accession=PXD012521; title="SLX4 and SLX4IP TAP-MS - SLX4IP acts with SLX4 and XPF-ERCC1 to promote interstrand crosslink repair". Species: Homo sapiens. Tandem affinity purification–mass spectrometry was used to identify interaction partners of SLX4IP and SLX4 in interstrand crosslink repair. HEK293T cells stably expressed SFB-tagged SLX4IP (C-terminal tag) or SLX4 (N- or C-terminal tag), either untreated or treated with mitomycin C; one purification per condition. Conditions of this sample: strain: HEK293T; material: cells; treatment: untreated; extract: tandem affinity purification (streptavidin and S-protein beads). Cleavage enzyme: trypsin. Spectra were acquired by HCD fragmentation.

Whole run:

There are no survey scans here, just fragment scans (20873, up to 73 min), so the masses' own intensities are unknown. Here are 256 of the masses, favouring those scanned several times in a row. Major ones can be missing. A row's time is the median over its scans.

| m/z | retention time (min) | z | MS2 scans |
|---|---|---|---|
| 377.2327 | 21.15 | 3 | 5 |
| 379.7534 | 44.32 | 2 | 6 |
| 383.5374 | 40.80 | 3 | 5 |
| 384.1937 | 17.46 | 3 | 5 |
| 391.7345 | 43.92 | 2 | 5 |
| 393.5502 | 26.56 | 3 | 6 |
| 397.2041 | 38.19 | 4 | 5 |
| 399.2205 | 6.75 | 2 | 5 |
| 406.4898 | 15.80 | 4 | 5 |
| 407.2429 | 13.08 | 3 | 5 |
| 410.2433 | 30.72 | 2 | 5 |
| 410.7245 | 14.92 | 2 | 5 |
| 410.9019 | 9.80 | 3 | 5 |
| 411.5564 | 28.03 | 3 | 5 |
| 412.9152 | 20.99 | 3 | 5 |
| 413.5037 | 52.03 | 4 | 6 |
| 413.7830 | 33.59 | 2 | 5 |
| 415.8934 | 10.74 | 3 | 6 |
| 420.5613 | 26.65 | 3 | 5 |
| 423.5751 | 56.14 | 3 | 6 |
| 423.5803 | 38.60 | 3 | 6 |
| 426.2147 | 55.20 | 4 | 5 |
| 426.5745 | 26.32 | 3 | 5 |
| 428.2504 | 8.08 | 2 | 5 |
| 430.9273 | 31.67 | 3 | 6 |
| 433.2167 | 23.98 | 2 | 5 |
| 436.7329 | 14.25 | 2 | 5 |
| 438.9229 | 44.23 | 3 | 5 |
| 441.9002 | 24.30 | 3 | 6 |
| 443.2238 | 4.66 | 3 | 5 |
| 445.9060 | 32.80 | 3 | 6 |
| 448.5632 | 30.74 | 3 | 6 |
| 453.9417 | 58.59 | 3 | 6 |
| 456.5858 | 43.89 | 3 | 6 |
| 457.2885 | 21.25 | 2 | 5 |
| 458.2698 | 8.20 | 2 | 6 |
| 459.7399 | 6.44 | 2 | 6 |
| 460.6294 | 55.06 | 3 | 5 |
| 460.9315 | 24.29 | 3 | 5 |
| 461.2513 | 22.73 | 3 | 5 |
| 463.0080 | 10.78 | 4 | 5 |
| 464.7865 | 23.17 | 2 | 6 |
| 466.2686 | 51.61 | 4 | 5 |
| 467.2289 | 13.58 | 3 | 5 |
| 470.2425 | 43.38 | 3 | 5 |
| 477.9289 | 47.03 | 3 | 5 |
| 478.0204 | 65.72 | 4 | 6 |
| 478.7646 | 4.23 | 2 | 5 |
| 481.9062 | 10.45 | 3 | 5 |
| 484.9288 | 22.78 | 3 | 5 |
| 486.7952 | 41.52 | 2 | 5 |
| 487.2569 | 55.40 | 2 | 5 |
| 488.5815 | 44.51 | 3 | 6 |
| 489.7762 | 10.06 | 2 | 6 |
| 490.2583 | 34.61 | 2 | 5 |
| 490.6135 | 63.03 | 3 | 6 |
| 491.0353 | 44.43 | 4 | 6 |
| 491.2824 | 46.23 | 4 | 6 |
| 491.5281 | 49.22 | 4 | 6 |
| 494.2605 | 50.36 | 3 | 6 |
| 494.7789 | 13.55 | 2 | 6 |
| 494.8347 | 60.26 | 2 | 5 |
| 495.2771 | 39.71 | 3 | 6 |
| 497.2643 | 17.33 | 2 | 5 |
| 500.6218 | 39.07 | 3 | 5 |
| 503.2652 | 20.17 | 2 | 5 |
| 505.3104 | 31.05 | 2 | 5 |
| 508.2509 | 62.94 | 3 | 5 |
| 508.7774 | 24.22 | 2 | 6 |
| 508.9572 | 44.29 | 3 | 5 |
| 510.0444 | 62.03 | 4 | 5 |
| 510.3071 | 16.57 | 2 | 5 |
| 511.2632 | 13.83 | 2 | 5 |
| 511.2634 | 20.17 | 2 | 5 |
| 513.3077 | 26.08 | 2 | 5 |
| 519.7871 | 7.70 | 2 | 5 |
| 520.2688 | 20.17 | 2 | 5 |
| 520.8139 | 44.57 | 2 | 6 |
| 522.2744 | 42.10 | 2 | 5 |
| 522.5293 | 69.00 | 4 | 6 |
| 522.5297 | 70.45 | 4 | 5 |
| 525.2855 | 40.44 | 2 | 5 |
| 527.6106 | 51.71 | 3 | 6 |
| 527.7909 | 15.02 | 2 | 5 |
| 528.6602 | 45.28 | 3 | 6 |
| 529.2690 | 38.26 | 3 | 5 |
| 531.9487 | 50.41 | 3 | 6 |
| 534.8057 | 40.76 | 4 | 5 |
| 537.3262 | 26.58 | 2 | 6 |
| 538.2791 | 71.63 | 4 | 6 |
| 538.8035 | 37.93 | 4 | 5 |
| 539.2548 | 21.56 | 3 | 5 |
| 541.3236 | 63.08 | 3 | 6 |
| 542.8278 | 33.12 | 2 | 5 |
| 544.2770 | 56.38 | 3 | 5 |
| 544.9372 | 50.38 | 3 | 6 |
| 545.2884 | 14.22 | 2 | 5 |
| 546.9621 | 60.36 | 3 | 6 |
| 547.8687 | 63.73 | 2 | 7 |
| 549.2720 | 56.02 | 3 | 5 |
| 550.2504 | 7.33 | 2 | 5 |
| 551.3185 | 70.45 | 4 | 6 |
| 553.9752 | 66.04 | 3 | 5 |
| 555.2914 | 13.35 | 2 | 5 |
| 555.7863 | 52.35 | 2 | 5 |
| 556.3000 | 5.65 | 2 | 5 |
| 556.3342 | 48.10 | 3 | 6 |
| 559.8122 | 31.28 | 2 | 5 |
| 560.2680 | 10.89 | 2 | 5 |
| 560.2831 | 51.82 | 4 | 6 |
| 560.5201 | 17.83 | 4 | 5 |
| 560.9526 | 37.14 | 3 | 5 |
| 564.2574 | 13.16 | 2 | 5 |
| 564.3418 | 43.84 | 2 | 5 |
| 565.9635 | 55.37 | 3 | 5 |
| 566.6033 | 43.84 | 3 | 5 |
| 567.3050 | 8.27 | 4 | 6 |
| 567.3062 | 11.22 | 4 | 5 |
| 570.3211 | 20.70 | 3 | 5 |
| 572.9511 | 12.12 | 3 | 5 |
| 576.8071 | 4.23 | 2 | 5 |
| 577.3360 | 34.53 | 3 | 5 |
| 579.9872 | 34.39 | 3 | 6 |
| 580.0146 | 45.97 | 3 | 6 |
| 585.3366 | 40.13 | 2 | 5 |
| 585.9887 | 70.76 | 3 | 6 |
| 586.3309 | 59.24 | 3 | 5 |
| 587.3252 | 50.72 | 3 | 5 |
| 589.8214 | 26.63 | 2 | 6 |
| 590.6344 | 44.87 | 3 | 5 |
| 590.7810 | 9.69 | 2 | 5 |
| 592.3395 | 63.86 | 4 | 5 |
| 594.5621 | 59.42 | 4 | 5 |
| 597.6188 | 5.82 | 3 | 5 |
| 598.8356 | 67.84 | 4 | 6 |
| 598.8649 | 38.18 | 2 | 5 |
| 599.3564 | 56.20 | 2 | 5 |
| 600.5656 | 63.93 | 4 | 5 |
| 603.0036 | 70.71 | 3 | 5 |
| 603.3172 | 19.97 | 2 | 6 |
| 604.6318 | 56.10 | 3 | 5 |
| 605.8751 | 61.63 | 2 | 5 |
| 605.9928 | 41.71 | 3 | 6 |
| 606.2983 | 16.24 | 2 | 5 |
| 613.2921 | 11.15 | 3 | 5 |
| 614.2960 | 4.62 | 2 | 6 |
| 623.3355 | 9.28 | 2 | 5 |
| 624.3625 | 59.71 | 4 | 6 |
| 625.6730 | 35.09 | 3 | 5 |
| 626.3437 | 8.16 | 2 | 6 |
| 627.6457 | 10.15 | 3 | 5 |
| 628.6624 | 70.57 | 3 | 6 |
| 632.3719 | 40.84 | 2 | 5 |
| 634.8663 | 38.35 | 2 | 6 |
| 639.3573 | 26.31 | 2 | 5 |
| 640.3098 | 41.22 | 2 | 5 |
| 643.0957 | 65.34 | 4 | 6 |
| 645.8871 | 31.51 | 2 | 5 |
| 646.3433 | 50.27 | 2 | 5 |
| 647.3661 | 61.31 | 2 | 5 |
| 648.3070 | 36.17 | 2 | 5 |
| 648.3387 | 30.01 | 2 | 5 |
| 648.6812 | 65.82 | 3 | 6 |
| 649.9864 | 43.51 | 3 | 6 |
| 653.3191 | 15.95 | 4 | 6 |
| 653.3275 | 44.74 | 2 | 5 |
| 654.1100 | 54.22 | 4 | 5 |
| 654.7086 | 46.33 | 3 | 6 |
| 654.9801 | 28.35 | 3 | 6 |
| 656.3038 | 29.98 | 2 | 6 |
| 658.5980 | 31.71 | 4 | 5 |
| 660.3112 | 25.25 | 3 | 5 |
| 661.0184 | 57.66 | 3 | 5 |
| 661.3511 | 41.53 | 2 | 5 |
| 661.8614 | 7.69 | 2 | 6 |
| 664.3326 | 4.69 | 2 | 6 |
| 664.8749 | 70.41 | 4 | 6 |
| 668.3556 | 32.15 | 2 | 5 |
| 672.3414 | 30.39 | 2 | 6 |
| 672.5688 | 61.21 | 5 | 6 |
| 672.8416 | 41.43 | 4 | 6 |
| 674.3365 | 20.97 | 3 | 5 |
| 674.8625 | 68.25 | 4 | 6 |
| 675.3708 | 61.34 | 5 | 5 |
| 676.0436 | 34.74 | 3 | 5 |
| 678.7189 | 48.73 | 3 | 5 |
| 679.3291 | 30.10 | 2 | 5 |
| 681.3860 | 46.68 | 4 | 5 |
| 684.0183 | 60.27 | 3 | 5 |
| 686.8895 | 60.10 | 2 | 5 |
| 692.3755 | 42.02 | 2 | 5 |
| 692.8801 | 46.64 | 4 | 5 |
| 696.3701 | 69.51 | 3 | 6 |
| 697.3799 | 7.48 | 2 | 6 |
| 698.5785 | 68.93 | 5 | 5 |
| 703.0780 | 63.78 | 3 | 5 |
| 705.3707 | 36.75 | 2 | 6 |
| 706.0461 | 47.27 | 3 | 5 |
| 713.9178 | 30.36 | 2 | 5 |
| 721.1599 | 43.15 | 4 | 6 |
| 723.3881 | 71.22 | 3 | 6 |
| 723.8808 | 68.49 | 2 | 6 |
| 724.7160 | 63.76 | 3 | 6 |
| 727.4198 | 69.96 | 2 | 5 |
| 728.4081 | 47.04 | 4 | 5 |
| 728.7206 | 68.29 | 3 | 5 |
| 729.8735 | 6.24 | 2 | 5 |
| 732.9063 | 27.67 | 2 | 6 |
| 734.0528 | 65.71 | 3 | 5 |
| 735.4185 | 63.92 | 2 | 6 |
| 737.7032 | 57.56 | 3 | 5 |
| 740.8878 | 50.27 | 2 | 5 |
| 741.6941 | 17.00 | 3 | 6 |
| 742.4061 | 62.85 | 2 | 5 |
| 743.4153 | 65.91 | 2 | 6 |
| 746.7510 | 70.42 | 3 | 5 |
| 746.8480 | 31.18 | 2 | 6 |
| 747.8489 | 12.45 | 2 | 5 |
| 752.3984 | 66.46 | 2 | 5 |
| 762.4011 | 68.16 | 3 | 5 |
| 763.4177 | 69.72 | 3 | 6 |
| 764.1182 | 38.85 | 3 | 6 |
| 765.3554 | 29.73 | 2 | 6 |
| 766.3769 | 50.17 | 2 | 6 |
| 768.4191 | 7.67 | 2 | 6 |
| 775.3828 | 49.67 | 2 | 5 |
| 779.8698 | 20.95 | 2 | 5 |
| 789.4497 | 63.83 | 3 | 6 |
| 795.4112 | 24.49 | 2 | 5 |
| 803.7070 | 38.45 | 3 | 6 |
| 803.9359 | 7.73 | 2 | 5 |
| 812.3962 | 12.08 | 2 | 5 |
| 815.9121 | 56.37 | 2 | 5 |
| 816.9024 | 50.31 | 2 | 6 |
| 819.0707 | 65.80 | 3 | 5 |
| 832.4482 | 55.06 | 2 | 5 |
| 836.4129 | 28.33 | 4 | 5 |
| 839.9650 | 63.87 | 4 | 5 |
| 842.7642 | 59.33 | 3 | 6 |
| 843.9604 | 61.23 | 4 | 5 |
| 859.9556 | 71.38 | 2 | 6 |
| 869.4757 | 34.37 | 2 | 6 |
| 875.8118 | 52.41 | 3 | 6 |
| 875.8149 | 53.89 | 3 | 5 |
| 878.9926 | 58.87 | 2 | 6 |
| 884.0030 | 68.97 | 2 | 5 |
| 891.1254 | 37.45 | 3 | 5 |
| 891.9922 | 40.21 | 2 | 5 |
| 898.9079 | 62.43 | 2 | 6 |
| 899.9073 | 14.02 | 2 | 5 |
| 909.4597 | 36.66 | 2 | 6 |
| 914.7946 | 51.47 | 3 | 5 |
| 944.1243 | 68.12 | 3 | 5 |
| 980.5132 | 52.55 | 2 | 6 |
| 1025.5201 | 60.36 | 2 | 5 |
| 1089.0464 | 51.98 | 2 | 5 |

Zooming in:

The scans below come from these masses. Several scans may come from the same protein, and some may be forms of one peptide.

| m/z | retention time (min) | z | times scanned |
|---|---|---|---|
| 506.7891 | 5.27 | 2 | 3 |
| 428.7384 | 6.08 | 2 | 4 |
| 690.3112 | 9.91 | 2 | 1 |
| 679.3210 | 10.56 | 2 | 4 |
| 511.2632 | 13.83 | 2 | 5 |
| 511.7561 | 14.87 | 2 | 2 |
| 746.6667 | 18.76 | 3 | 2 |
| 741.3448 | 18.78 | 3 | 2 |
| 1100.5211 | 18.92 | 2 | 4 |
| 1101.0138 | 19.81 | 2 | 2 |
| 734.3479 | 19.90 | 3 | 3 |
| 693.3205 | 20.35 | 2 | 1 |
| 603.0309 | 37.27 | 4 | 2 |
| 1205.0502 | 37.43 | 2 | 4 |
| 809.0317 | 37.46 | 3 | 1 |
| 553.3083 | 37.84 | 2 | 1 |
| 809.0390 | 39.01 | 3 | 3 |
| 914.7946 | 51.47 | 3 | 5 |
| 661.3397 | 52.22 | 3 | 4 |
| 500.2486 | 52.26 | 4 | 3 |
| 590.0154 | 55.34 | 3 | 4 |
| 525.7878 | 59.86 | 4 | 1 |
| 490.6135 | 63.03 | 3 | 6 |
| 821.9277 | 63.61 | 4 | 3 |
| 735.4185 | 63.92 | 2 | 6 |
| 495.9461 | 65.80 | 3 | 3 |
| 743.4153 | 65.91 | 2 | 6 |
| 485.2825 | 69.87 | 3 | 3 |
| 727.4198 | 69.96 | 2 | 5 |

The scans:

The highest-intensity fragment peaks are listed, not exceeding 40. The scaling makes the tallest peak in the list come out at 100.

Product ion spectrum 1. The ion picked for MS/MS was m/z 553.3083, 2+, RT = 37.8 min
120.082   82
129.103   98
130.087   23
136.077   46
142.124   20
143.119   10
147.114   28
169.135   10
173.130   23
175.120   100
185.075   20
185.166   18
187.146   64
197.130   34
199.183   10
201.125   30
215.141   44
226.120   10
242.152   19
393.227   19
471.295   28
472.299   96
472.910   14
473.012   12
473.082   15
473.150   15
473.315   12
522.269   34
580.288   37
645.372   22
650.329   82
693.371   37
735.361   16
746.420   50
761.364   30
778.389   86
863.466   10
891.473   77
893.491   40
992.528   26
What it could be:
1. LTLQQEFAR (0.99)
Protein: Structure-specific endonuclease subunit SLX4 (SLX4, Q8IY92)
Matched peaks: immonium F (120.082), y1 (175.120), a2 (187.146), b2-H2O (197.130), b2 (215.141), int(LQ) (242.152), y3 (393.227), y4 (522.269), y5 (650.329), y6-NH3 (761.364), y6 (778.389), y7 (891.473), y8 (992.528)

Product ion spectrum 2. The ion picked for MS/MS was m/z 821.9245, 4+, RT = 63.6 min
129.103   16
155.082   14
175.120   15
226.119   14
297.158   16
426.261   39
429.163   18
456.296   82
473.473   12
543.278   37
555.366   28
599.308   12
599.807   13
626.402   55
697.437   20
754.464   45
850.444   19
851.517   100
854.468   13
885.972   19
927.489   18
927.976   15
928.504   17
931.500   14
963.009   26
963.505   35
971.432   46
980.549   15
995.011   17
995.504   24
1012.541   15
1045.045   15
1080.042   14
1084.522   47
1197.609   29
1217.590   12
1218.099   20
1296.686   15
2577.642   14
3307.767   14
What it could be:
1. KVDEAPSEDLLVAM(+15.99)ALSRSEM(+15.99)EPGAAVPALR (0.99)
Protein: Structure-specific endonuclease subunit SLX4 (SLX4, Q8IY92)
Matched peaks: int(PG) (155.082), y1 (175.120), int(PGA) (226.119), int(PGAA) (297.158), y9(2+) (426.261), int(PSED) (429.163), y4 (456.296), b5 (543.278), y5 (555.366), b11(2+) (599.308), b11(2+) 13C (599.807), y6 (626.402), y7 (697.437), y8 (754.464), y16(2+) (850.444), y9 (851.517), y17(2+) (885.972), b18-NH3(2+) (963.009), b18-NH3(2+) 13C (963.505), b9 (971.432), y10 (980.549), y19(2+) (995.011), y19(2+) 13C (995.504), b10 (1084.522), b11 (1197.609), b22(2+) (1217.590), b22(2+) 13C (1218.099), b12 (1296.686)

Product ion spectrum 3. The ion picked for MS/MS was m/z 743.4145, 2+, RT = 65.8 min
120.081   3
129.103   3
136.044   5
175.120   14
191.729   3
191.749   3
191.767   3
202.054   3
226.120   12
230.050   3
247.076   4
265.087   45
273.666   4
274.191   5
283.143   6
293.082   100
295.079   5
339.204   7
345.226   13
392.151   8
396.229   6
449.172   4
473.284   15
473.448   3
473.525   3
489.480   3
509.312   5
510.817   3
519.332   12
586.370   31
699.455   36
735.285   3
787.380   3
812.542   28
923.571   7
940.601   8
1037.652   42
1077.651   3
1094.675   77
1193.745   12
What it could be:
1. M(+31.99)EVGPQLLLQAVR (0.85)
Protein: Structure-specific endonuclease subunit SLX4 (SLX4, Q8IY92)
Matched peaks: a1 (136.044), y1 (175.120), int(PQ) (226.120), a2 (265.087), y2 (274.191), int(GPQ) (283.143), b2 (293.082), int(PQL) (339.204), y3 (345.226), b3 (392.151), int(GPQL) (396.229), b4 (449.172), y4 (473.284), y9-NH3(2+) (510.817), y9(2+) (519.332), y5 (586.370), y6 (699.455), y7 (812.542), y8-NH3 (923.571), y8 (940.601), y9 (1037.652), y10-NH3 (1077.651), y10 (1094.675), y11 (1193.745)

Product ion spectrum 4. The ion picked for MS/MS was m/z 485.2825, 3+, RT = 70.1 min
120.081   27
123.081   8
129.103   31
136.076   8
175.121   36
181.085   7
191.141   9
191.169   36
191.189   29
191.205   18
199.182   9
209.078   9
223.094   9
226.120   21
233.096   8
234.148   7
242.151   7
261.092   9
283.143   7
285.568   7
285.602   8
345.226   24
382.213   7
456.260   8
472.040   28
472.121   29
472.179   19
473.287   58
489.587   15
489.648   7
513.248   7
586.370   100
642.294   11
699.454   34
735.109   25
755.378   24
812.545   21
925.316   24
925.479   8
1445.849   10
Relative to scan 3, this peptide measures about 31.99 Da lighter. The peaks in common include that scan's y1, y3, y4, y5, y6 and y7. Shifted by that mass: scan 3's b2 to 261.092.
What it could be:
1. MEVGPQLLLQAVR (0.99)
Protein: Structure-specific endonuclease subunit SLX4 (SLX4, Q8IY92)
Matched peaks: y1 (175.121), int(PQ) (226.120), a2 (233.096), int(QL) (242.151), b2 (261.092), int(GPQ) (283.143), y3 (345.226), int(VGPQ) (382.213), y4-NH3 (456.260), y4 (473.287), y5 (586.370), b6 (642.294), y6 (699.454), b7 (755.378), y7 (812.545)

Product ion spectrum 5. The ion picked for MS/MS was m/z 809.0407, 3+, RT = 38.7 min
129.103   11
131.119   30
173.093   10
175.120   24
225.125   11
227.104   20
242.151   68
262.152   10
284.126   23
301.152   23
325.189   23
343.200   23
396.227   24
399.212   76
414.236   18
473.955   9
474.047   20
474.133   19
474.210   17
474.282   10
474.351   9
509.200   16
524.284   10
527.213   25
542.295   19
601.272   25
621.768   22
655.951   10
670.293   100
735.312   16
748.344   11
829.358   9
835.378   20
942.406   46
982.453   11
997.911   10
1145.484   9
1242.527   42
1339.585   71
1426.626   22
What it could be:
1. LQTAQPEGSSSPPM(+31.99)FSFSDHSR (0.90)
Protein: Structure-specific endonuclease subunit SLX4 (SLX4, Q8IY92)
Matched peaks: int(TA) (173.093), y1 (175.120), b2-NH3 (225.125), int(PE) (227.104), b2 (242.151), y2 (262.152), int(PEG) (284.126), int(QTA) (301.152), b3-H2O (325.189), b3 (343.200), b4-H2O (396.227), y3 (399.212), b4 (414.236), b5-H2O (524.284), b5 (542.295), y5 (601.272), y10(2+) (621.768), y11(2+) (670.293), y6 (748.344), y15(2+) (829.358), y7 (835.378), y17(2+) (942.406), y8 (982.453), y18-NH3(2+) (997.911), y9 (1145.484), y10 (1242.527), y11 (1339.585), y12 (1426.626)

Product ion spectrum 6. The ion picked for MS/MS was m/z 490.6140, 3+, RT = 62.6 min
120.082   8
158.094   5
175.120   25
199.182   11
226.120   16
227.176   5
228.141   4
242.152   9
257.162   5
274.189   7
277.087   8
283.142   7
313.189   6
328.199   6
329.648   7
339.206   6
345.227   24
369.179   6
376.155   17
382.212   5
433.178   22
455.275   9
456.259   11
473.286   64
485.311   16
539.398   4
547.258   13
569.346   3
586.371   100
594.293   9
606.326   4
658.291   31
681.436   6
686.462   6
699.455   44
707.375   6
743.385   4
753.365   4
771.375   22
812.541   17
Against scan 4, the neutral mass is about 15.99 Da heavier. The peaks in common include scan 4's y1, y3, y4, y5, y6 and y7. Shifted by that mass: scan 4's b2 to 277.087, b6 to 658.291, b7 to 771.375.
What it could be:
1. M(+15.99)EVGPQLLLQAVR (0.99)
Protein: Structure-specific endonuclease subunit SLX4 (SLX4, Q8IY92)
Matched peaks: y1-NH3 (158.094), y1 (175.120), int(LL-CO) (199.182), int(PQ) (226.120), int(LL) (227.176), int(QL) (242.152), y2-NH3 (257.162), y2 (274.189), b2 (277.087), int(GPQ) (283.142), int(LQA) (313.189), y3-NH3 (328.199), int(PQL) (339.206), y3 (345.227), b4-CH4SO (369.179), b3 (376.155), int(VGPQ) (382.212), b4 (433.178), y4-H2O (455.275), y4-NH3 (456.259), y4 (473.286), y5-NH3 (569.346), y5 (586.371), b6-CH4SO (594.293), b6 (658.291), y6 (699.455), b7-CH4SO (707.375), a7 (743.385), b7-H2O (753.365), b7 (771.375), y7 (812.541)

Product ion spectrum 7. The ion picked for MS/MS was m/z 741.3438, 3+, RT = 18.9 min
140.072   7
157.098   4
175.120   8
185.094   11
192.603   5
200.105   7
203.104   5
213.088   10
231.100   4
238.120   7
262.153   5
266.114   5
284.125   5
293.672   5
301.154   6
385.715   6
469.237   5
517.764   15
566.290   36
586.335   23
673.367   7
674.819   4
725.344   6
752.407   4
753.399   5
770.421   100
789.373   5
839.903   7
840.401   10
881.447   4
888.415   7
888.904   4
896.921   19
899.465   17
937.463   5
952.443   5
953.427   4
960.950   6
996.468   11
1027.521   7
What it could be: unknown

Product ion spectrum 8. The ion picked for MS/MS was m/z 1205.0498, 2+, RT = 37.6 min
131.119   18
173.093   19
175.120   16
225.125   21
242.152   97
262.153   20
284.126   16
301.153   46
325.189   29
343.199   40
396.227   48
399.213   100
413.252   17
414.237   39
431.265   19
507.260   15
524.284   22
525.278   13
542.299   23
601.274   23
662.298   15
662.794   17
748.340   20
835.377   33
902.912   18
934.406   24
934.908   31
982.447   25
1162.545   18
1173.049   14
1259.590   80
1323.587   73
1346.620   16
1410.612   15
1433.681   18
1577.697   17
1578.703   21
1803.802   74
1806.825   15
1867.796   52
Compared with scan 5, the neutral mass is about 16.02 Da lighter. Recurring here: scan 5's b5, y1, y2, y3, y5, y6, y7 and y8. Moved by the same mass, divided by the ion's charge: that scan's y11 to 1323.587, y11(2+) to 662.298, y12 to 1410.612, y17(2+) to 934.406.
What it could be:
1. LQTAQPEGSSSPPM(+15.99)FSFSDHSR (0.99)
Protein: Structure-specific endonuclease subunit SLX4 (SLX4, Q8IY92)
Matched peaks: int(TA) (173.093), y1 (175.120), b2-NH3 (225.125), b2 (242.152), y2 (262.153), int(PEG) (284.126), int(QTA) (301.153), b3-H2O (325.189), b3 (343.199), b4-H2O (396.227), y3 (399.213), b4 (414.237), b5-H2O (524.284), b5 (542.299), y5 (601.274), y11(2+) (662.298), y6 (748.340), y7 (835.377), y17(2+) (934.406), y17(2+) 13C (934.908), y8 (982.447), precursor-CH4SO(2+) (1173.049), y11-CH4SO (1259.590), y11 (1323.587), y12-CH4SO (1346.620), y12 (1410.612), y17-CH4SO (1803.802), y17 (1867.796)

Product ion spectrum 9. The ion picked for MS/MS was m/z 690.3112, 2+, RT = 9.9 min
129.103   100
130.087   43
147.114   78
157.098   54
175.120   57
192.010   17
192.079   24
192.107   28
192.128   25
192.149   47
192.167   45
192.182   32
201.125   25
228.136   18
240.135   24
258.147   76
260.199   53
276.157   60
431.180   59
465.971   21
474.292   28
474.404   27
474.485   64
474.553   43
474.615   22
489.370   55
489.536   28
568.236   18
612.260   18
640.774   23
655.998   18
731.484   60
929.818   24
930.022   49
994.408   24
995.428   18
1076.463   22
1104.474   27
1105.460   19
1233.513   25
What it could be:
1. VGASAHDDSLEEK + a sodium ion in place of a proton (+21.982 Da) (site open) (0.90)
Protein: Structure-specific endonuclease subunit SLX4 (SLX4, Q8IY92)
Matched peaks: a2 (129.103), y1-NH3 (130.087), y1 (147.114), b2 (157.098), b3 (228.136), y2-H2O (258.147), y2 (276.157), y10-NH3(2+) (568.236), y11(2+) (612.260), y12(2+) (640.774), y8 (994.408), a11 (1076.463), b11 (1104.474), b12 (1233.513)

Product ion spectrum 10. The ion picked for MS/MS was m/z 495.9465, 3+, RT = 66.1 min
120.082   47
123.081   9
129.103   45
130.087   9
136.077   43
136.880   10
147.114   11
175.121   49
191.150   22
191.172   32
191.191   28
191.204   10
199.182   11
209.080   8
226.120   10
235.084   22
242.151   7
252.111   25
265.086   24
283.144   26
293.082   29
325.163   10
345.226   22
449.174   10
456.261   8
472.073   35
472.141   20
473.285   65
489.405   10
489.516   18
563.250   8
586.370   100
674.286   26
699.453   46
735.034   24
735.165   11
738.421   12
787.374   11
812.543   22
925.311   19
The same neutral mass as scan 3, at another charge and at about the same time. Shared peaks include that scan's b2, b4, y1, y3, y4, y5, y6 and y7.
What it could be:
1. M(+31.99)EVGPQLLLQAVR (0.90)
Protein: Structure-specific endonuclease subunit SLX4 (SLX4, Q8IY92)
Matched peaks: y1 (175.121), int(PQ) (226.120), int(QL) (242.151), a2 (265.086), int(GPQ) (283.144), b2 (293.082), y3 (345.226), b4 (449.174), y4-NH3 (456.261), y4 (473.285), y5 (586.370), b6 (674.286), y6 (699.453), b7 (787.374), y7 (812.543)

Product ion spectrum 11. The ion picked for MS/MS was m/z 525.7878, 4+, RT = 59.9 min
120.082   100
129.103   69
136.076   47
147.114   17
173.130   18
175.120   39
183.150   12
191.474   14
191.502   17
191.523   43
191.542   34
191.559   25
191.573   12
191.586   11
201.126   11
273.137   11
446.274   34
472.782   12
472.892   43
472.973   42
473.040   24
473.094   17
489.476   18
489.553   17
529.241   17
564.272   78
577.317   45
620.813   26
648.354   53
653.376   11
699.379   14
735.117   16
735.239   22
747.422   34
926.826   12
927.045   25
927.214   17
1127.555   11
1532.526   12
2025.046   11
What it could be:
1. RKVDEAPSEDLLVAMALSR (0.90)
Protein: Structure-specific endonuclease subunit SLX4 (SLX4, Q8IY92)
Matched peaks: y1 (175.120), y4 (446.274), b10(2+) (564.272), y5 (577.317), b11(2+) (620.813), y6 (648.354), b6 (699.379), y7 (747.422)

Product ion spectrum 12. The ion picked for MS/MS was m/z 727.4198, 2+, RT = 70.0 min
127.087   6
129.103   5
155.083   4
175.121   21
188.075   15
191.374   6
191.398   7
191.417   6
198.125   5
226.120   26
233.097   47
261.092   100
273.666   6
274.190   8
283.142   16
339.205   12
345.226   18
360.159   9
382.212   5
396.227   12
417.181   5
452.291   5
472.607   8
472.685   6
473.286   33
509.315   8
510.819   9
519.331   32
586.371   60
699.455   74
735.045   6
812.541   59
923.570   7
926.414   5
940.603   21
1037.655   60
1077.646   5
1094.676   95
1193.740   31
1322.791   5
The same neutral mass as scan 4, in a different charge state and at about the same time. Shared peaks include scan 4's b2, y1, y3, y4, y5, y6 and y7.
What it could be:
1. MEVGPQLLLQAVR (0.99)
Protein: Structure-specific endonuclease subunit SLX4 (SLX4, Q8IY92)
Matched peaks: int(GP-CO) (127.087), int(GP) (155.083), y1 (175.121), int(PQ-CO) (198.125), int(PQ) (226.120), a2 (233.097), b2 (261.092), y2 (274.190), int(GPQ) (283.142), int(PQL) (339.205), y3 (345.226), b3 (360.159), int(VGPQ) (382.212), int(GPQL) (396.227), b4 (417.181), int(PQLL) (452.291), y4 (473.286), y9-NH3(2+) (510.819), y9(2+) (519.331), y5 (586.371), y6 (699.455), y7 (812.541), y8-NH3 (923.570), y8 (940.603), y9 (1037.655), y10-NH3 (1077.646), y10 (1094.676), y11 (1193.740), y12 (1322.791)

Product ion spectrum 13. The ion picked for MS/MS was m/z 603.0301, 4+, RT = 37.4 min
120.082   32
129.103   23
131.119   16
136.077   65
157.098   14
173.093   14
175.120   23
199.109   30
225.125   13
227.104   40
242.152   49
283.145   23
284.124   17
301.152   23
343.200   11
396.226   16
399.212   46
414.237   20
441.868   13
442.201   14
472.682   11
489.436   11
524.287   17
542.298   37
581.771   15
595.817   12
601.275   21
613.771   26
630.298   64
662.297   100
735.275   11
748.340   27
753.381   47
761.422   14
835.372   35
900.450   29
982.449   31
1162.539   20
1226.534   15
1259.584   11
Same neutral mass as scan 8, in a different charge state and at about the same time. Recurring here: that scan's b5, y1, y3, y5, y6, y7, y8 and y11(2+).
What it could be:
1. LQTAQPEGSSSPPM(+15.99)FSFSDHSR (0.99)
Protein: Structure-specific endonuclease subunit SLX4 (SLX4, Q8IY92)
Matched peaks: immonium F (120.082), int(TA) (173.093), y1 (175.120), int(PE-CO) (199.109), b2-NH3 (225.125), int(PE) (227.104), b2 (242.152), int(PEG) (284.124), int(QTA) (301.152), b3 (343.200), b4-H2O (396.226), y3 (399.212), b4 (414.237), y11(3+) (441.868), y11(3+) 13C (442.201), b5-H2O (524.287), b5 (542.298), y10-CH4SO(2+) (581.771), y5 (601.275), y10(2+) (613.771), y11-CH4SO(2+) (630.298), y11(2+) (662.297), y6 (748.340), y7 (835.372), y8 (982.449), y10-CH4SO (1162.539), y10 (1226.534), y11-CH4SO (1259.584)

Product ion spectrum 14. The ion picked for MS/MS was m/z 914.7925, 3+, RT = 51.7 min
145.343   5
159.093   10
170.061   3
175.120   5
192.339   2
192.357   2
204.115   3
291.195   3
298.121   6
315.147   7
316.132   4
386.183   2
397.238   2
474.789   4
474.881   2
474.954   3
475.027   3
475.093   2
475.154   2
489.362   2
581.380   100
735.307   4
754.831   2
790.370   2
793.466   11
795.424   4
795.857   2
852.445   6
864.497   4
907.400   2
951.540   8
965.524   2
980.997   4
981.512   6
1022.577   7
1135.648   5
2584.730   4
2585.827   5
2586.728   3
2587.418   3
What it could be:
1. WQASEPAHSVN(+0.98)GEGGVLASAPDPPVLR (0.90)
Protein: Structure-specific endonuclease subunit SLX4 (SLX4, Q8IY92)
Matched peaks: immonium W (159.093), y1 (175.120), y5(2+) (291.195), b2-NH3 (298.121), b2 (315.147), b3 (386.183), y7(2+) (397.238), y5 (581.380), b15(2+) (754.831), y7 (793.466), b16-NH3(2+) (795.857), y8 (864.497), b8 (907.400), y9 (951.540), y10 (1022.577), y11 (1135.648)

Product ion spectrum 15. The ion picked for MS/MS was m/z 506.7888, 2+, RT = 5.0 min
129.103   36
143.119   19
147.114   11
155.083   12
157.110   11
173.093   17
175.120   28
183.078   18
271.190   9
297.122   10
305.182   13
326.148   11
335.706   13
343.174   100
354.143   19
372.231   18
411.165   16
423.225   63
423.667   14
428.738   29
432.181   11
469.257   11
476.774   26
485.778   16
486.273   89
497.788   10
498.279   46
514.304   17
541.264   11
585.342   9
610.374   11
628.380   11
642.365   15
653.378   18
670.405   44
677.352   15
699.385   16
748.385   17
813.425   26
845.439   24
What it could be:
1. RADPERLR (0.90)
Protein: Structure-specific endonuclease subunit SLX4 (SLX4, Q8IY92)
Matched peaks: y1-H2O (157.110), y1 (175.120), b3-NH3 (326.148), y5(2+) (335.706), b3 (343.174), y7(2+) (428.738), precursor-H2O(2+) (497.788), precursor-NH3(2+) (498.279), y5-NH3 (653.378), y5 (670.405)
Likely co-fragmented peptide: EAGGGGVGGPGAK, 2+, precursor 507.26. Ions: y1 (147.114), y6 (486.273), y7 (585.342), y8 (642.365), y9 (699.385), y11 (813.425)

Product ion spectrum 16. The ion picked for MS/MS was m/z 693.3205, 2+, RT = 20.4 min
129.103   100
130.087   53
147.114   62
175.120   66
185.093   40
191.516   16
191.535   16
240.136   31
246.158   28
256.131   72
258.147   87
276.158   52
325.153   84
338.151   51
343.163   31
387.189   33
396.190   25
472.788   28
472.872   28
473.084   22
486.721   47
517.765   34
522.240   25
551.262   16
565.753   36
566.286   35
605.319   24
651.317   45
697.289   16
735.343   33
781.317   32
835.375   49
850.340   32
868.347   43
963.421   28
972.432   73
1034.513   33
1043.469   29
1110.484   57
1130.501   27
Against scan 9, this peptide measures about 6.02 Da heavier. The peaks in common include that scan's y1 and y2. Shifted by that mass: scan 9's b11 to 1110.484.
What it could be:
1. (+27.99)-VGASAHDDSLEEK (0.90)
Protein: Structure-specific endonuclease subunit SLX4 (SLX4, Q8IY92)
Matched peaks: y1-H2O (129.103), y1-NH3 (130.087), y1 (147.114), b2 (185.093), b3 (256.131), y2-H2O (258.147), y2 (276.158), b4-H2O (325.153), b4 (343.163), y3-H2O (387.189), b5-H2O (396.190), y8(2+) (486.721), y9(2+) (522.240), b6 (551.262), y10(2+) (565.753), y5 (605.319), b8 (781.317), y7 (835.375), b9-H2O (850.340), b9 (868.347), b10-H2O (963.421), y8 (972.432), y9 (1043.469), b11 (1110.484), y10 (1130.501)

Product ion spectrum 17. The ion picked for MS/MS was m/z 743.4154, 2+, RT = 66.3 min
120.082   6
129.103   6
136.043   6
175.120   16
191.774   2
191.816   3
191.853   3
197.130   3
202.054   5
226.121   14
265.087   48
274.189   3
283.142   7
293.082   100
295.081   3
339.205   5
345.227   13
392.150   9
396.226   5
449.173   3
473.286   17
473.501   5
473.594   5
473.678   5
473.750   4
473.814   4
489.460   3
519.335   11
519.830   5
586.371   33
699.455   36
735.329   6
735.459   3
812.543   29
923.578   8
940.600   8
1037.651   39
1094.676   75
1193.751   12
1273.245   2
Same neutral mass as scan 10, at another charge and at about the same time. The peaks in common include that scan's b2, b4, y1, y3, y4, y5, y6 and y7.
What it could be:
1. M(+31.99)EVGPQLLLQAVR (0.85)
Protein: Structure-specific endonuclease subunit SLX4 (SLX4, Q8IY92)
Matched peaks: a1 (136.043), y1 (175.120), int(PQ) (226.121), a2 (265.087), y2 (274.189), int(GPQ) (283.142), b2 (293.082), int(PQL) (339.205), y3 (345.227), b3 (392.150), int(GPQL) (396.226), b4 (449.173), y4 (473.286), y9(2+) (519.335), y5 (586.371), y6 (699.455), y7 (812.543), y8-NH3 (923.578), y8 (940.600), y9 (1037.651), y10 (1094.676), y11 (1193.751)

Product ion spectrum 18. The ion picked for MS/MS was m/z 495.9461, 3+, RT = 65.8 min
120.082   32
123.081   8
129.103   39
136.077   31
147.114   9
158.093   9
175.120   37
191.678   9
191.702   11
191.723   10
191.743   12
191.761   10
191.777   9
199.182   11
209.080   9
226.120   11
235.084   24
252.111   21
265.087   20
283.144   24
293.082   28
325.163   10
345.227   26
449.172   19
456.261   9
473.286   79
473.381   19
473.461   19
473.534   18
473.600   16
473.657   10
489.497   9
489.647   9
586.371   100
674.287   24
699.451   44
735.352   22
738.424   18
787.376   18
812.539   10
The same neutral mass as scan 17, in a different charge state and at about the same time. The peaks in common include that scan's b2, b4, y1, y3, y4, y5, y6 and y7.
What it could be:
1. M(+31.99)EVGPQLLLQAVR (0.90)
Protein: Structure-specific endonuclease subunit SLX4 (SLX4, Q8IY92)
Matched peaks: y1-NH3 (158.093), y1 (175.120), int(PQ) (226.120), a2 (265.087), int(GPQ) (283.144), b2 (293.082), y3 (345.227), b4 (449.172), y4-NH3 (456.261), y4 (473.286), y5 (586.371), b6 (674.287), y6 (699.451), b7 (787.376), y7 (812.539)

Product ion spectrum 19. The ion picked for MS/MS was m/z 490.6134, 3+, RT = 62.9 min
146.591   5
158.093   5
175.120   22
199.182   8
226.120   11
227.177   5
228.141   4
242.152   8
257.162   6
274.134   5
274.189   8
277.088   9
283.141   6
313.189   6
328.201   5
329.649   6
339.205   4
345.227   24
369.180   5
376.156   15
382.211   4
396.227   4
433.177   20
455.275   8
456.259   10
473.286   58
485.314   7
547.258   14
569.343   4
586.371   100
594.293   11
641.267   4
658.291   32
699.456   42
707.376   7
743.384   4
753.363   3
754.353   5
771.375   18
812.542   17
The same precursor as scan 6 and at about the same time. Shared peaks include that scan's b7, y1, y2, y3, y4, y5, y6 and y7.
What it could be:
1. M(+15.99)EVGPQLLLQAVR (0.99)
Protein: Structure-specific endonuclease subunit SLX4 (SLX4, Q8IY92)
Matched peaks: y1-NH3 (158.093), y1 (175.120), int(LL-CO) (199.182), int(PQ) (226.120), int(LL) (227.177), int(QL) (242.152), y2-NH3 (257.162), y2 (274.189), b2 (277.088), int(GPQ) (283.141), int(LQA) (313.189), y3-NH3 (328.201), int(PQL) (339.205), y3 (345.227), b4-CH4SO (369.180), b3 (376.156), int(VGPQ) (382.211), int(GPQL) (396.227), b4 (433.177), y4-H2O (455.275), y4-NH3 (456.259), y4 (473.286), y5-NH3 (569.343), y5 (586.371), b6-CH4SO (594.293), b6-NH3 (641.267), b6 (658.291), y6 (699.456), b7-CH4SO (707.376), a7 (743.384), b7-H2O (753.363), b7-NH3 (754.353), b7 (771.375), y7 (812.542)

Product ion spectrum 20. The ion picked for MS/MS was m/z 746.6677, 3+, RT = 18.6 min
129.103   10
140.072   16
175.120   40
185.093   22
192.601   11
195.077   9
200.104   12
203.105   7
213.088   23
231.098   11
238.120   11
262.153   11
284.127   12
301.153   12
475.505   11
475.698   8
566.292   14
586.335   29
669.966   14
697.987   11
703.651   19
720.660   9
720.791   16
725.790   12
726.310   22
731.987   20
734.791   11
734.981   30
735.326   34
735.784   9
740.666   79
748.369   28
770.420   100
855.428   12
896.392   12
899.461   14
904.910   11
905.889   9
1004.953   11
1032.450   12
What it could be:
1. ETAQNTQTGNQQEPSPNLSR and a calcium ion in place of two protons (+37.947 Da), position not fixed by the fragments (0.40)
Protein: Structure-specific endonuclease subunit SLX4 (SLX4, Q8IY92), if the peptide is right
Matched peaks: y1 (175.120), int(PS) (185.093), int(AQ) (200.104), a2 (203.105), b2-H2O (213.088), b2 (231.098), y2 (262.153), b3-H2O (284.127), int(TAQ) (301.153), y5 (586.335), y18(3+) (669.966), y19(3+) (703.651), precursor-H2O(3+) (740.666), y7 (770.420), y16-NH3(2+) (896.392), y16(2+) (904.910)

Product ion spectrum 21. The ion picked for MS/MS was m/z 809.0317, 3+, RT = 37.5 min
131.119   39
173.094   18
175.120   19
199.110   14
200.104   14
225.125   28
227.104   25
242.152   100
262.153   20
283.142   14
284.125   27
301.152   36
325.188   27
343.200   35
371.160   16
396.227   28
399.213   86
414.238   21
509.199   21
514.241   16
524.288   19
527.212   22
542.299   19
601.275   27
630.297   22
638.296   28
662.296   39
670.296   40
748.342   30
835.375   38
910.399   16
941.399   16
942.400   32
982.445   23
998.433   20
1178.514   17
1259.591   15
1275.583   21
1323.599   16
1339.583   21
What it could be:
1. LQTAQPEGSSSPP(+15.99)M(+15.99)FSFSDHSR (0.25)
2. LQTAQPEGSSSP(+15.99)PM(+15.99)FSFSDHSR (0.25)
3. LQTAQP(+15.99)EGSSSPPM(+15.99)FSFSDHSR (0.10)
4. LQTAQPEGSSSP(+15.99)P(+15.99)MFSFSDHSR (0.05)
Too few site-determining ions to place the modification firmly.
Protein: Structure-specific endonuclease subunit SLX4 (SLX4, Q8IY92), if the peptide is right
Matched peaks for the leading candidate: int(TA) (173.094), y1 (175.120), int(PE-CO) (199.110), int(AQ) (200.104), b2-NH3 (225.125), int(PE) (227.104), b2 (242.152), y2 (262.153), int(QTA-H2O) (283.142), int(PEG) (284.125), int(QTA) (301.152), b3-H2O (325.188), b3 (343.200), int(PEGS) (371.160), b4-H2O (396.227), y3 (399.213), b4 (414.238), y4 (514.241), b5-H2O (524.288), b5 (542.299), y5 (601.275), y11-CH4SO(2+) (638.296), y11(2+) (670.296), y6 (748.342), y7 (835.375), y17-CH4SO(2+) (910.399), y17(2+) (942.400), y8 (982.445), y11-CH4SO (1275.583), y11 (1339.583)

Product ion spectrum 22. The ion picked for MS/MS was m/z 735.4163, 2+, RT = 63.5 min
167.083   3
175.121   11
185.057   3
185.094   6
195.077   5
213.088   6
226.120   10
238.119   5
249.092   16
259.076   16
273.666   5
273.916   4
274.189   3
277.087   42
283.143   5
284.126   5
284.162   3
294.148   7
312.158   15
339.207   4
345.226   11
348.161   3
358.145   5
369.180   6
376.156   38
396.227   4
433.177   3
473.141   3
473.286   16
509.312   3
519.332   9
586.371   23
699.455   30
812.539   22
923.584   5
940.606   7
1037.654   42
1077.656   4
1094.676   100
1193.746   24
Same neutral mass as scan 19, in a different charge state. Recurring here: that scan's b4, y1, y2, y3, y4, y5, y6 and y7.
What it could be:
1. M(+15.99)EVGPQLLLQAVR (0.99)
Protein: Structure-specific endonuclease subunit SLX4 (SLX4, Q8IY92)
Matched peaks: y1 (175.121), b2-CH4SO (213.088), int(PQ) (226.120), a2 (249.092), b2-H2O (259.076), y2 (274.189), b2 (277.087), int(GPQ) (283.143), b3-CH4SO (312.158), int(PQL) (339.207), y3 (345.226), a3 (348.161), b3-H2O (358.145), b4-CH4SO (369.180), b3 (376.156), int(GPQL) (396.227), b4 (433.177), y4 (473.286), y9(2+) (519.332), y5 (586.371), y6 (699.455), y7 (812.539), y8 (940.606), y9 (1037.654), y10-NH3 (1077.656), y10 (1094.676), y11 (1193.746)

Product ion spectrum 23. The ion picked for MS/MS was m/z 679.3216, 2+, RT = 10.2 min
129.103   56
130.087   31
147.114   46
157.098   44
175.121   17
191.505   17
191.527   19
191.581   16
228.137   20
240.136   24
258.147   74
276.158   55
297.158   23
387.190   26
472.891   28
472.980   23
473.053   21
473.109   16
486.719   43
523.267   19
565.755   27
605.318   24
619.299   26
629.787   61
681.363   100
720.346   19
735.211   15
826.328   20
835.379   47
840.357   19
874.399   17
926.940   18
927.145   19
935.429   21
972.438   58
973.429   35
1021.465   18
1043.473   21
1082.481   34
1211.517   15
Compared with scan 9, this peptide measures about 21.98 Da lighter. Shared peaks include scan 9's b2, b3, y1 and y2. Moved by the same mass, divided by the ion's charge: that scan's b11 to 1082.481, b12 to 1211.517, y8 to 972.438, y12(2+) to 629.787.
What it could be:
1. VGASAHDDSLEEK (0.99)
Protein: Structure-specific endonuclease subunit SLX4 (SLX4, Q8IY92)
Matched peaks: a2 (129.103), y1-NH3 (130.087), y1 (147.114), b2 (157.098), b3 (228.137), y2-H2O (258.147), y2 (276.158), b4-H2O (297.158), y3-H2O (387.190), y8(2+) (486.719), b6 (523.267), y10(2+) (565.755), y5 (605.318), y12(2+) (629.787), y6 (720.346), y7 (835.379), b9 (840.357), b10-H2O (935.429), y8 (972.438), y9 (1043.473), b11 (1082.481), b12 (1211.517)

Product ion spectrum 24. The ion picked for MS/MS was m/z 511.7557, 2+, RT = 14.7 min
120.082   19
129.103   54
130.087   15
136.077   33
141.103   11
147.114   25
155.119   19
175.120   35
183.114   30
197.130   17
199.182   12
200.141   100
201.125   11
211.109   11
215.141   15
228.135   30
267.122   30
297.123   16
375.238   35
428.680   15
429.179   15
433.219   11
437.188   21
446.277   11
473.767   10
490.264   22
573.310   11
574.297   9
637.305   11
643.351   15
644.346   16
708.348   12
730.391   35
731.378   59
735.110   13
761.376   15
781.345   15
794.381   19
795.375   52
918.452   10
What it could be:
1. NLSAM(+15.99)N(+0.98)VTR (0.99)
Protein: Structure-specific endonuclease subunit SLX4 (SLX4, Q8IY92)
Matched peaks: y1 (175.120), a2 (200.141), b2-NH3 (211.109), b2 (228.135), y3 (375.238), y4 (490.264), y5 (637.305), y6 (708.348), y7-CH4SO (731.378), y7 (795.375)

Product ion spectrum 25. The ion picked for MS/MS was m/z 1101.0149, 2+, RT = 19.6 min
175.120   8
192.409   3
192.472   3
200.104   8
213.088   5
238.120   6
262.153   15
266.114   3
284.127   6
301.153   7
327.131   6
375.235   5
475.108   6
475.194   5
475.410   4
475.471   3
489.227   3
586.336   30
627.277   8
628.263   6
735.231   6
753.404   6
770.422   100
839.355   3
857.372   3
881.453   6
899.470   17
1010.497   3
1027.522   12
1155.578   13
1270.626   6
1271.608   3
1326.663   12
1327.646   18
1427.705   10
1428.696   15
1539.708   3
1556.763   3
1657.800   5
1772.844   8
What it could be:
1. ETAQNTQTGN(+0.98)QQEPSPNLSR (0.98)
Protein: Structure-specific endonuclease subunit SLX4 (SLX4, Q8IY92)
Matched peaks: y1 (175.120), int(AQ) (200.104), b2-H2O (213.088), y2 (262.153), b3-H2O (284.127), int(TAQ) (301.153), y3 (375.235), y5 (586.336), b6-H2O (627.277), b6-NH3 (628.263), y7-NH3 (753.404), y7 (770.422), b8-NH3 (857.372), y8-H2O (881.453), y8 (899.470), y9-NH3 (1010.497), y9 (1027.522), y10 (1155.578), y11 (1270.626), y12 (1327.646), y13 (1428.696), y14-NH3 (1539.708), y14 (1556.763), y15 (1657.800)

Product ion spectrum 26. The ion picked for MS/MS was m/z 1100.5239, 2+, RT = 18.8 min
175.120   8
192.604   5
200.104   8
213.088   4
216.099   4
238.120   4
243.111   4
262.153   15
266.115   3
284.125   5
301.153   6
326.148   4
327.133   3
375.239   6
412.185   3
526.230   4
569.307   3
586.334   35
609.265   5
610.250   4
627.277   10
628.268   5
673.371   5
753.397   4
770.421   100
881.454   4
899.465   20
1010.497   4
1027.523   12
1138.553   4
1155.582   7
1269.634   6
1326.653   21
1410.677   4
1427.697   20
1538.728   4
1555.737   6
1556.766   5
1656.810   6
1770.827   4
Relative to scan 25, the neutral mass is about 0.98 Da lighter. Shared peaks include that scan's y1, y2, y3, y5, y7, y8, y9 and y10. Shifted by that mass: scan 25's y11 to 1269.634, y12 to 1326.653, y13 to 1427.697, y15 to 1656.810.
What it could be:
1. ETAQNTQTGNQQEPSPNLSR (0.99)
Protein: Structure-specific endonuclease subunit SLX4 (SLX4, Q8IY92)
Matched peaks: y1 (175.120), int(AQ) (200.104), b2-H2O (213.088), int(NT) (216.099), int(QN) (243.111), y2 (262.153), b3-H2O (284.125), int(TAQ) (301.153), y3 (375.239), b4-H2O (412.185), b5-H2O (526.230), y5-NH3 (569.307), y5 (586.334), b6-H2O (627.277), b6-NH3 (628.268), y6 (673.371), y7-NH3 (753.397), y7 (770.421), y8-H2O (881.454), y8 (899.465), y9-NH3 (1010.497), y9 (1027.523), y10-NH3 (1138.553), y10 (1155.582), y11 (1269.634), y12 (1326.653), y13-NH3 (1410.677), y13 (1427.697), y14-NH3 (1538.728), y15 (1656.810)

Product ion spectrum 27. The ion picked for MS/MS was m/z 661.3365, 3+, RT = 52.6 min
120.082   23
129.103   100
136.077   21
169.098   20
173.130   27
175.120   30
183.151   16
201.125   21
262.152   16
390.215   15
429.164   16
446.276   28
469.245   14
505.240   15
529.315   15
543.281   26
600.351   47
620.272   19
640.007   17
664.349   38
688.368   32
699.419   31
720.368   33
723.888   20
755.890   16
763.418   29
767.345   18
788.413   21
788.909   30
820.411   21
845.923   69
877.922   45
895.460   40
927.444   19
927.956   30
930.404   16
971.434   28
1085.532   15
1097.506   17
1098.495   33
What it could be:
1. KVDEAPSEDLLVAM(+15.99)ALSR plus a sodium ion in place of a proton (+21.982 Da), site not determined (0.90)
Protein: Structure-specific endonuclease subunit SLX4 (SLX4, Q8IY92)
Matched peaks: y1 (175.120), y2 (262.152), y4 (446.276), y5-CH4SO (529.315), b5 (543.281), y6-CH4SO (600.351), precursor-CH4SO(3+) (640.007), y6 (664.349), y13-CH4SO(2+) (688.368), y7-CH4SO (699.419), y13(2+) (720.368), y14-CH4SO(2+) (723.888), y14(2+) (755.890), y7 (763.418), y15-CH4SO(2+) (788.413), y15-CH4SO(2+) 13C (788.909), y15(2+) (820.411), y16-CH4SO(2+) (845.923), y16(2+) (877.922)

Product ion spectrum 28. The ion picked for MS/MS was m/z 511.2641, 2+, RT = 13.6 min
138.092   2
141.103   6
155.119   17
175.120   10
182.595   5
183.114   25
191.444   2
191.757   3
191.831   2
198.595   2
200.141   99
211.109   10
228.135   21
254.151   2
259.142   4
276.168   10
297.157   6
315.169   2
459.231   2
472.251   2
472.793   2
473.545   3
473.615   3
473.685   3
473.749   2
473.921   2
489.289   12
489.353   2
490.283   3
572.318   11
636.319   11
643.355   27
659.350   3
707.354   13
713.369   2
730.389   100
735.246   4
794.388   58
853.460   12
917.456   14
Relative to scan 24, the neutral mass is about 0.98 Da lighter. Shared peaks include scan 24's b2 and y1. Moved by the same mass: scan 24's y5 to 636.319, y6 to 707.354, y7 to 794.388.
What it could be:
1. NLSAM(+15.99)NVTR (0.99)
Protein: Structure-specific endonuclease subunit SLX4 (SLX4, Q8IY92)
Matched peaks: y1 (175.120), a2 (200.141), b2-NH3 (211.109), b2 (228.135), y2-NH3 (259.142), y2 (276.168), b3-H2O (297.157), b3 (315.169), y4-NH3 (472.251), y5-CH4SO (572.318), y5 (636.319), y6-CH4SO (643.355), y6 (707.354), y7-CH4SO (730.389), y7 (794.388)

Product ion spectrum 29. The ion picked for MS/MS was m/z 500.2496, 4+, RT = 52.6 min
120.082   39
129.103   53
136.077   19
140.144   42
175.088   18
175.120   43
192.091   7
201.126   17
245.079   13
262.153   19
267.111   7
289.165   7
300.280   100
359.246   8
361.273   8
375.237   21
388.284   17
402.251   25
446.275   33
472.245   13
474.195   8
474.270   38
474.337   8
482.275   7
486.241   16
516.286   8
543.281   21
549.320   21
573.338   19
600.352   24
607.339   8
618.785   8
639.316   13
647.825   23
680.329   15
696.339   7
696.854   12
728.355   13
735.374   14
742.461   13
What it could be:
1. KVDEAPSEDLLVAM(+15.99)ALSR + a potassium ion in place of a proton (+37.956 Da) (site open) (0.35)
Protein: Structure-specific endonuclease subunit SLX4 (SLX4, Q8IY92), if the peptide is right
Matched peaks: y1 (175.120), y2 (262.153), y3 (375.237), y4 (446.275), b4 (472.245), b5 (543.281), y6-CH4SO (600.352), y13(2+) (728.355)

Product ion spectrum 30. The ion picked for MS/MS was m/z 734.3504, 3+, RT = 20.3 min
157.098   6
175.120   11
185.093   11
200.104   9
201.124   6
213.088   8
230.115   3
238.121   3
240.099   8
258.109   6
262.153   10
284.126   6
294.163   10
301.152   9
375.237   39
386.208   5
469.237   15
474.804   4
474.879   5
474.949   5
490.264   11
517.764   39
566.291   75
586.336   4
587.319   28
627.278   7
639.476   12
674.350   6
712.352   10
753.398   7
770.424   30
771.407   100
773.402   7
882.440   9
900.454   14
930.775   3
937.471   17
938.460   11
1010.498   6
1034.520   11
The same neutral mass as scan 25, in a different charge state. A modification may sit on another residue here, which would move the fragments between the two sites. The peaks in common include that scan's y1, y2 and y3.
What it could be:
1. ETAQNTQTGNQQEPSPN(+0.98)LSR (0.90)
Protein: Structure-specific endonuclease subunit SLX4 (SLX4, Q8IY92)
Matched peaks: int(PS-CO) (157.098), y1 (175.120), int(PS) (185.093), int(AQ) (200.104), int(LS) (201.124), b2-H2O (213.088), int(TQ) (230.115), int(QE-H2O) (240.099), int(QE) (258.109), y2 (262.153), b3-H2O (284.126), y5(2+) (294.163), int(TAQ) (301.152), y3 (375.237), y7(2+) (386.208), y4 (490.264), y5 (587.319), b6-H2O (627.278), y6 (674.350), y7-H2O (753.398), y7 (771.407), y8-H2O (882.440), y8 (900.454), y9-H2O (1010.498)

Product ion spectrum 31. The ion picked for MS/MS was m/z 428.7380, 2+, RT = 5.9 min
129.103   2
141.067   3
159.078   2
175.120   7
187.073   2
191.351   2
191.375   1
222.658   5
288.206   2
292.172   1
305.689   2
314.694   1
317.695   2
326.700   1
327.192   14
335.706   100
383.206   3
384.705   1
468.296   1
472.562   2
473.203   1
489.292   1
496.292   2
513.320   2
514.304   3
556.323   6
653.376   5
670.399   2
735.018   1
Compared with scan 15, the neutral mass is about 156.10 Da lighter. Recurring here: scan 15's y1, y5 and y5(2+). Shifted by that mass: scan 15's b3 to 187.073 (b2 here).
What it could be:
1. ADPERLR (0.90)
Protein: Structure-specific endonuclease subunit SLX4 (SLX4, Q8IY92)
Matched peaks: a2 (159.078), y1 (175.120), b2 (187.073), y2 (288.206), y5-H2O(2+) (326.700), y5-NH3(2+) (327.192), y5(2+) (335.706), int(PER) (383.206), y6-NH3(2+) (384.705), int(PERL) (496.292), y4-NH3 (556.323), y5-NH3 (653.376), y5 (670.399)

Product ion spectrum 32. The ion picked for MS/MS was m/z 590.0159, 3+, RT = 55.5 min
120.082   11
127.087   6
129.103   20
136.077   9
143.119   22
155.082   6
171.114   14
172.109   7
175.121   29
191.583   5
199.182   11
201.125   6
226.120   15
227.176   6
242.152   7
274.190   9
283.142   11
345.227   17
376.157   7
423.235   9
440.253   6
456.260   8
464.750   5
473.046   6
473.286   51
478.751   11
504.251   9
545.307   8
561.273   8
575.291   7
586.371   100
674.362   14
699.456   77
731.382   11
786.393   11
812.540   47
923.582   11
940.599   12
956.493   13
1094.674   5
Compared with scan 6, the neutral mass is about 298.21 Da heavier. Recurring here: scan 6's y1, y2, y3, y4, y5, y6 and y7. Moved by the same mass: scan 6's b2 to 575.291 (b5 here), b3 to 674.362 (b6 here), b4 to 731.382 (b7 here), b6 to 956.493 (b9 here).
What it could be:
1. AVKM(+15.99)EVGPQLLLQAVR (0.99)
Protein: Structure-specific endonuclease subunit SLX4 (SLX4, Q8IY92)
Matched peaks: int(GP-CO) (127.087), a2 (143.119), int(GP) (155.082), b2 (171.114), y1 (175.121), int(LL-CO) (199.182), int(PQ) (226.120), int(LL) (227.176), int(QL) (242.152), y2 (274.190), int(GPQ) (283.142), y3 (345.227), int(M(+15.99)EV) (376.157), y4-NH3 (456.260), y4 (473.286), b9(2+) (478.751), int(VKM(+15.99)E) (504.251), b5 (575.291), y5 (586.371), b6 (674.362), y6 (699.456), b7 (731.382), y7 (812.540), y8-NH3 (923.582), y8 (940.599), b9 (956.493), y10 (1094.674)

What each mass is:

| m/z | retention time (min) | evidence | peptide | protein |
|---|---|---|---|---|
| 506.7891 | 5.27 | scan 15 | RADPERLR | SLX4 |
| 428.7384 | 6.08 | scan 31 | ADPERLR | SLX4 |
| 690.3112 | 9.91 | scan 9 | VGASAHDDSLEEK and a sodium ion in place of a proton (+21.982 Da), position not fixed by the fragments | SLX4 |
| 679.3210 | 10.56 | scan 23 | VGASAHDDSLEEK | SLX4 |
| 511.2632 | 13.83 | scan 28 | NLSAM(+15.99)NVTR | SLX4 |
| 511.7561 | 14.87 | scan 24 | NLSAM(+15.99)N(+0.98)VTR | SLX4 |
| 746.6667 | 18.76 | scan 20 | ETAQNTQTGNQQEPSPNLSR, carrying a calcium ion in place of two protons (+37.947 Da) at an undetermined site (only a guess) | SLX4, if the peptide is right |
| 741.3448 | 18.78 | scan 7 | not assigned | - |
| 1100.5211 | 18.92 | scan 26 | ETAQNTQTGNQQEPSPNLSR | SLX4 |
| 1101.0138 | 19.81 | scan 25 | ETAQNTQTGN(+0.98)QQEPSPNLSR | SLX4 |
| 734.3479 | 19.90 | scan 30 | ETAQNTQTGNQQEPSPN(+0.98)LSR | SLX4 |
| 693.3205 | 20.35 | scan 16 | (+27.99)-VGASAHDDSLEEK | SLX4 |
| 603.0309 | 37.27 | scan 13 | LQTAQPEGSSSPPM(+15.99)FSFSDHSR | SLX4 |
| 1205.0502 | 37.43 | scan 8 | LQTAQPEGSSSPPM(+15.99)FSFSDHSR | SLX4 |
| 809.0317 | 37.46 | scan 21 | LQTAQPEGSSSPP(+15.99)M(+15.99)FSFSDHSR (only a guess) | SLX4, if the peptide is right |
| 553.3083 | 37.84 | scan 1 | LTLQQEFAR | SLX4 |
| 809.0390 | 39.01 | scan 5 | LQTAQPEGSSSPPM(+31.99)FSFSDHSR | SLX4 |
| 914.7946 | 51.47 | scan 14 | WQASEPAHSVN(+0.98)GEGGVLASAPDPPVLR | SLX4 |
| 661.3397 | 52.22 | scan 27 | KVDEAPSEDLLVAM(+15.99)ALSR with a sodium ion in place of a proton (+21.982 Da) (unlocalised) | SLX4 |
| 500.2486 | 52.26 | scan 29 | KVDEAPSEDLLVAM(+15.99)ALSR plus a potassium ion in place of a proton (+37.956 Da), site not determined (only a guess) | SLX4, if the peptide is right |
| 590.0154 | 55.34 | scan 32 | AVKM(+15.99)EVGPQLLLQAVR | SLX4 |
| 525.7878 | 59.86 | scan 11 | RKVDEAPSEDLLVAMALSR | SLX4 |
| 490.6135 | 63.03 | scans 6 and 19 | M(+15.99)EVGPQLLLQAVR | SLX4 |
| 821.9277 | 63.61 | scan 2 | KVDEAPSEDLLVAM(+15.99)ALSRSEM(+15.99)EPGAAVPALR | SLX4 |
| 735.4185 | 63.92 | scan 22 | M(+15.99)EVGPQLLLQAVR | SLX4 |
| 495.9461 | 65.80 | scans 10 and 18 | M(+31.99)EVGPQLLLQAVR | SLX4 |
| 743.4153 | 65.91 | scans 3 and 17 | M(+31.99)EVGPQLLLQAVR | SLX4 |
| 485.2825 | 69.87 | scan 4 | MEVGPQLLLQAVR | SLX4 |
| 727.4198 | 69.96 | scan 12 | MEVGPQLLLQAVR | SLX4 |

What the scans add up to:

- Scans 1, 2, 3, 4, 5, 6, 8, 9, 10, 11, 12, 13, 14, 15, 16, 17, 18, 19, 22, 23, 24, 25, 26, 27, 28, 30, 31 and 32: 13 peptides of Structure-specific endonuclease subunit SLX4 (SLX4, Q8IY92). These scans cover residues 128-174, 218-225, 270-291, 302-310, 357-394 and 411-442 of its 1834 residues. Scans 20, 21 and 29 may belong here too.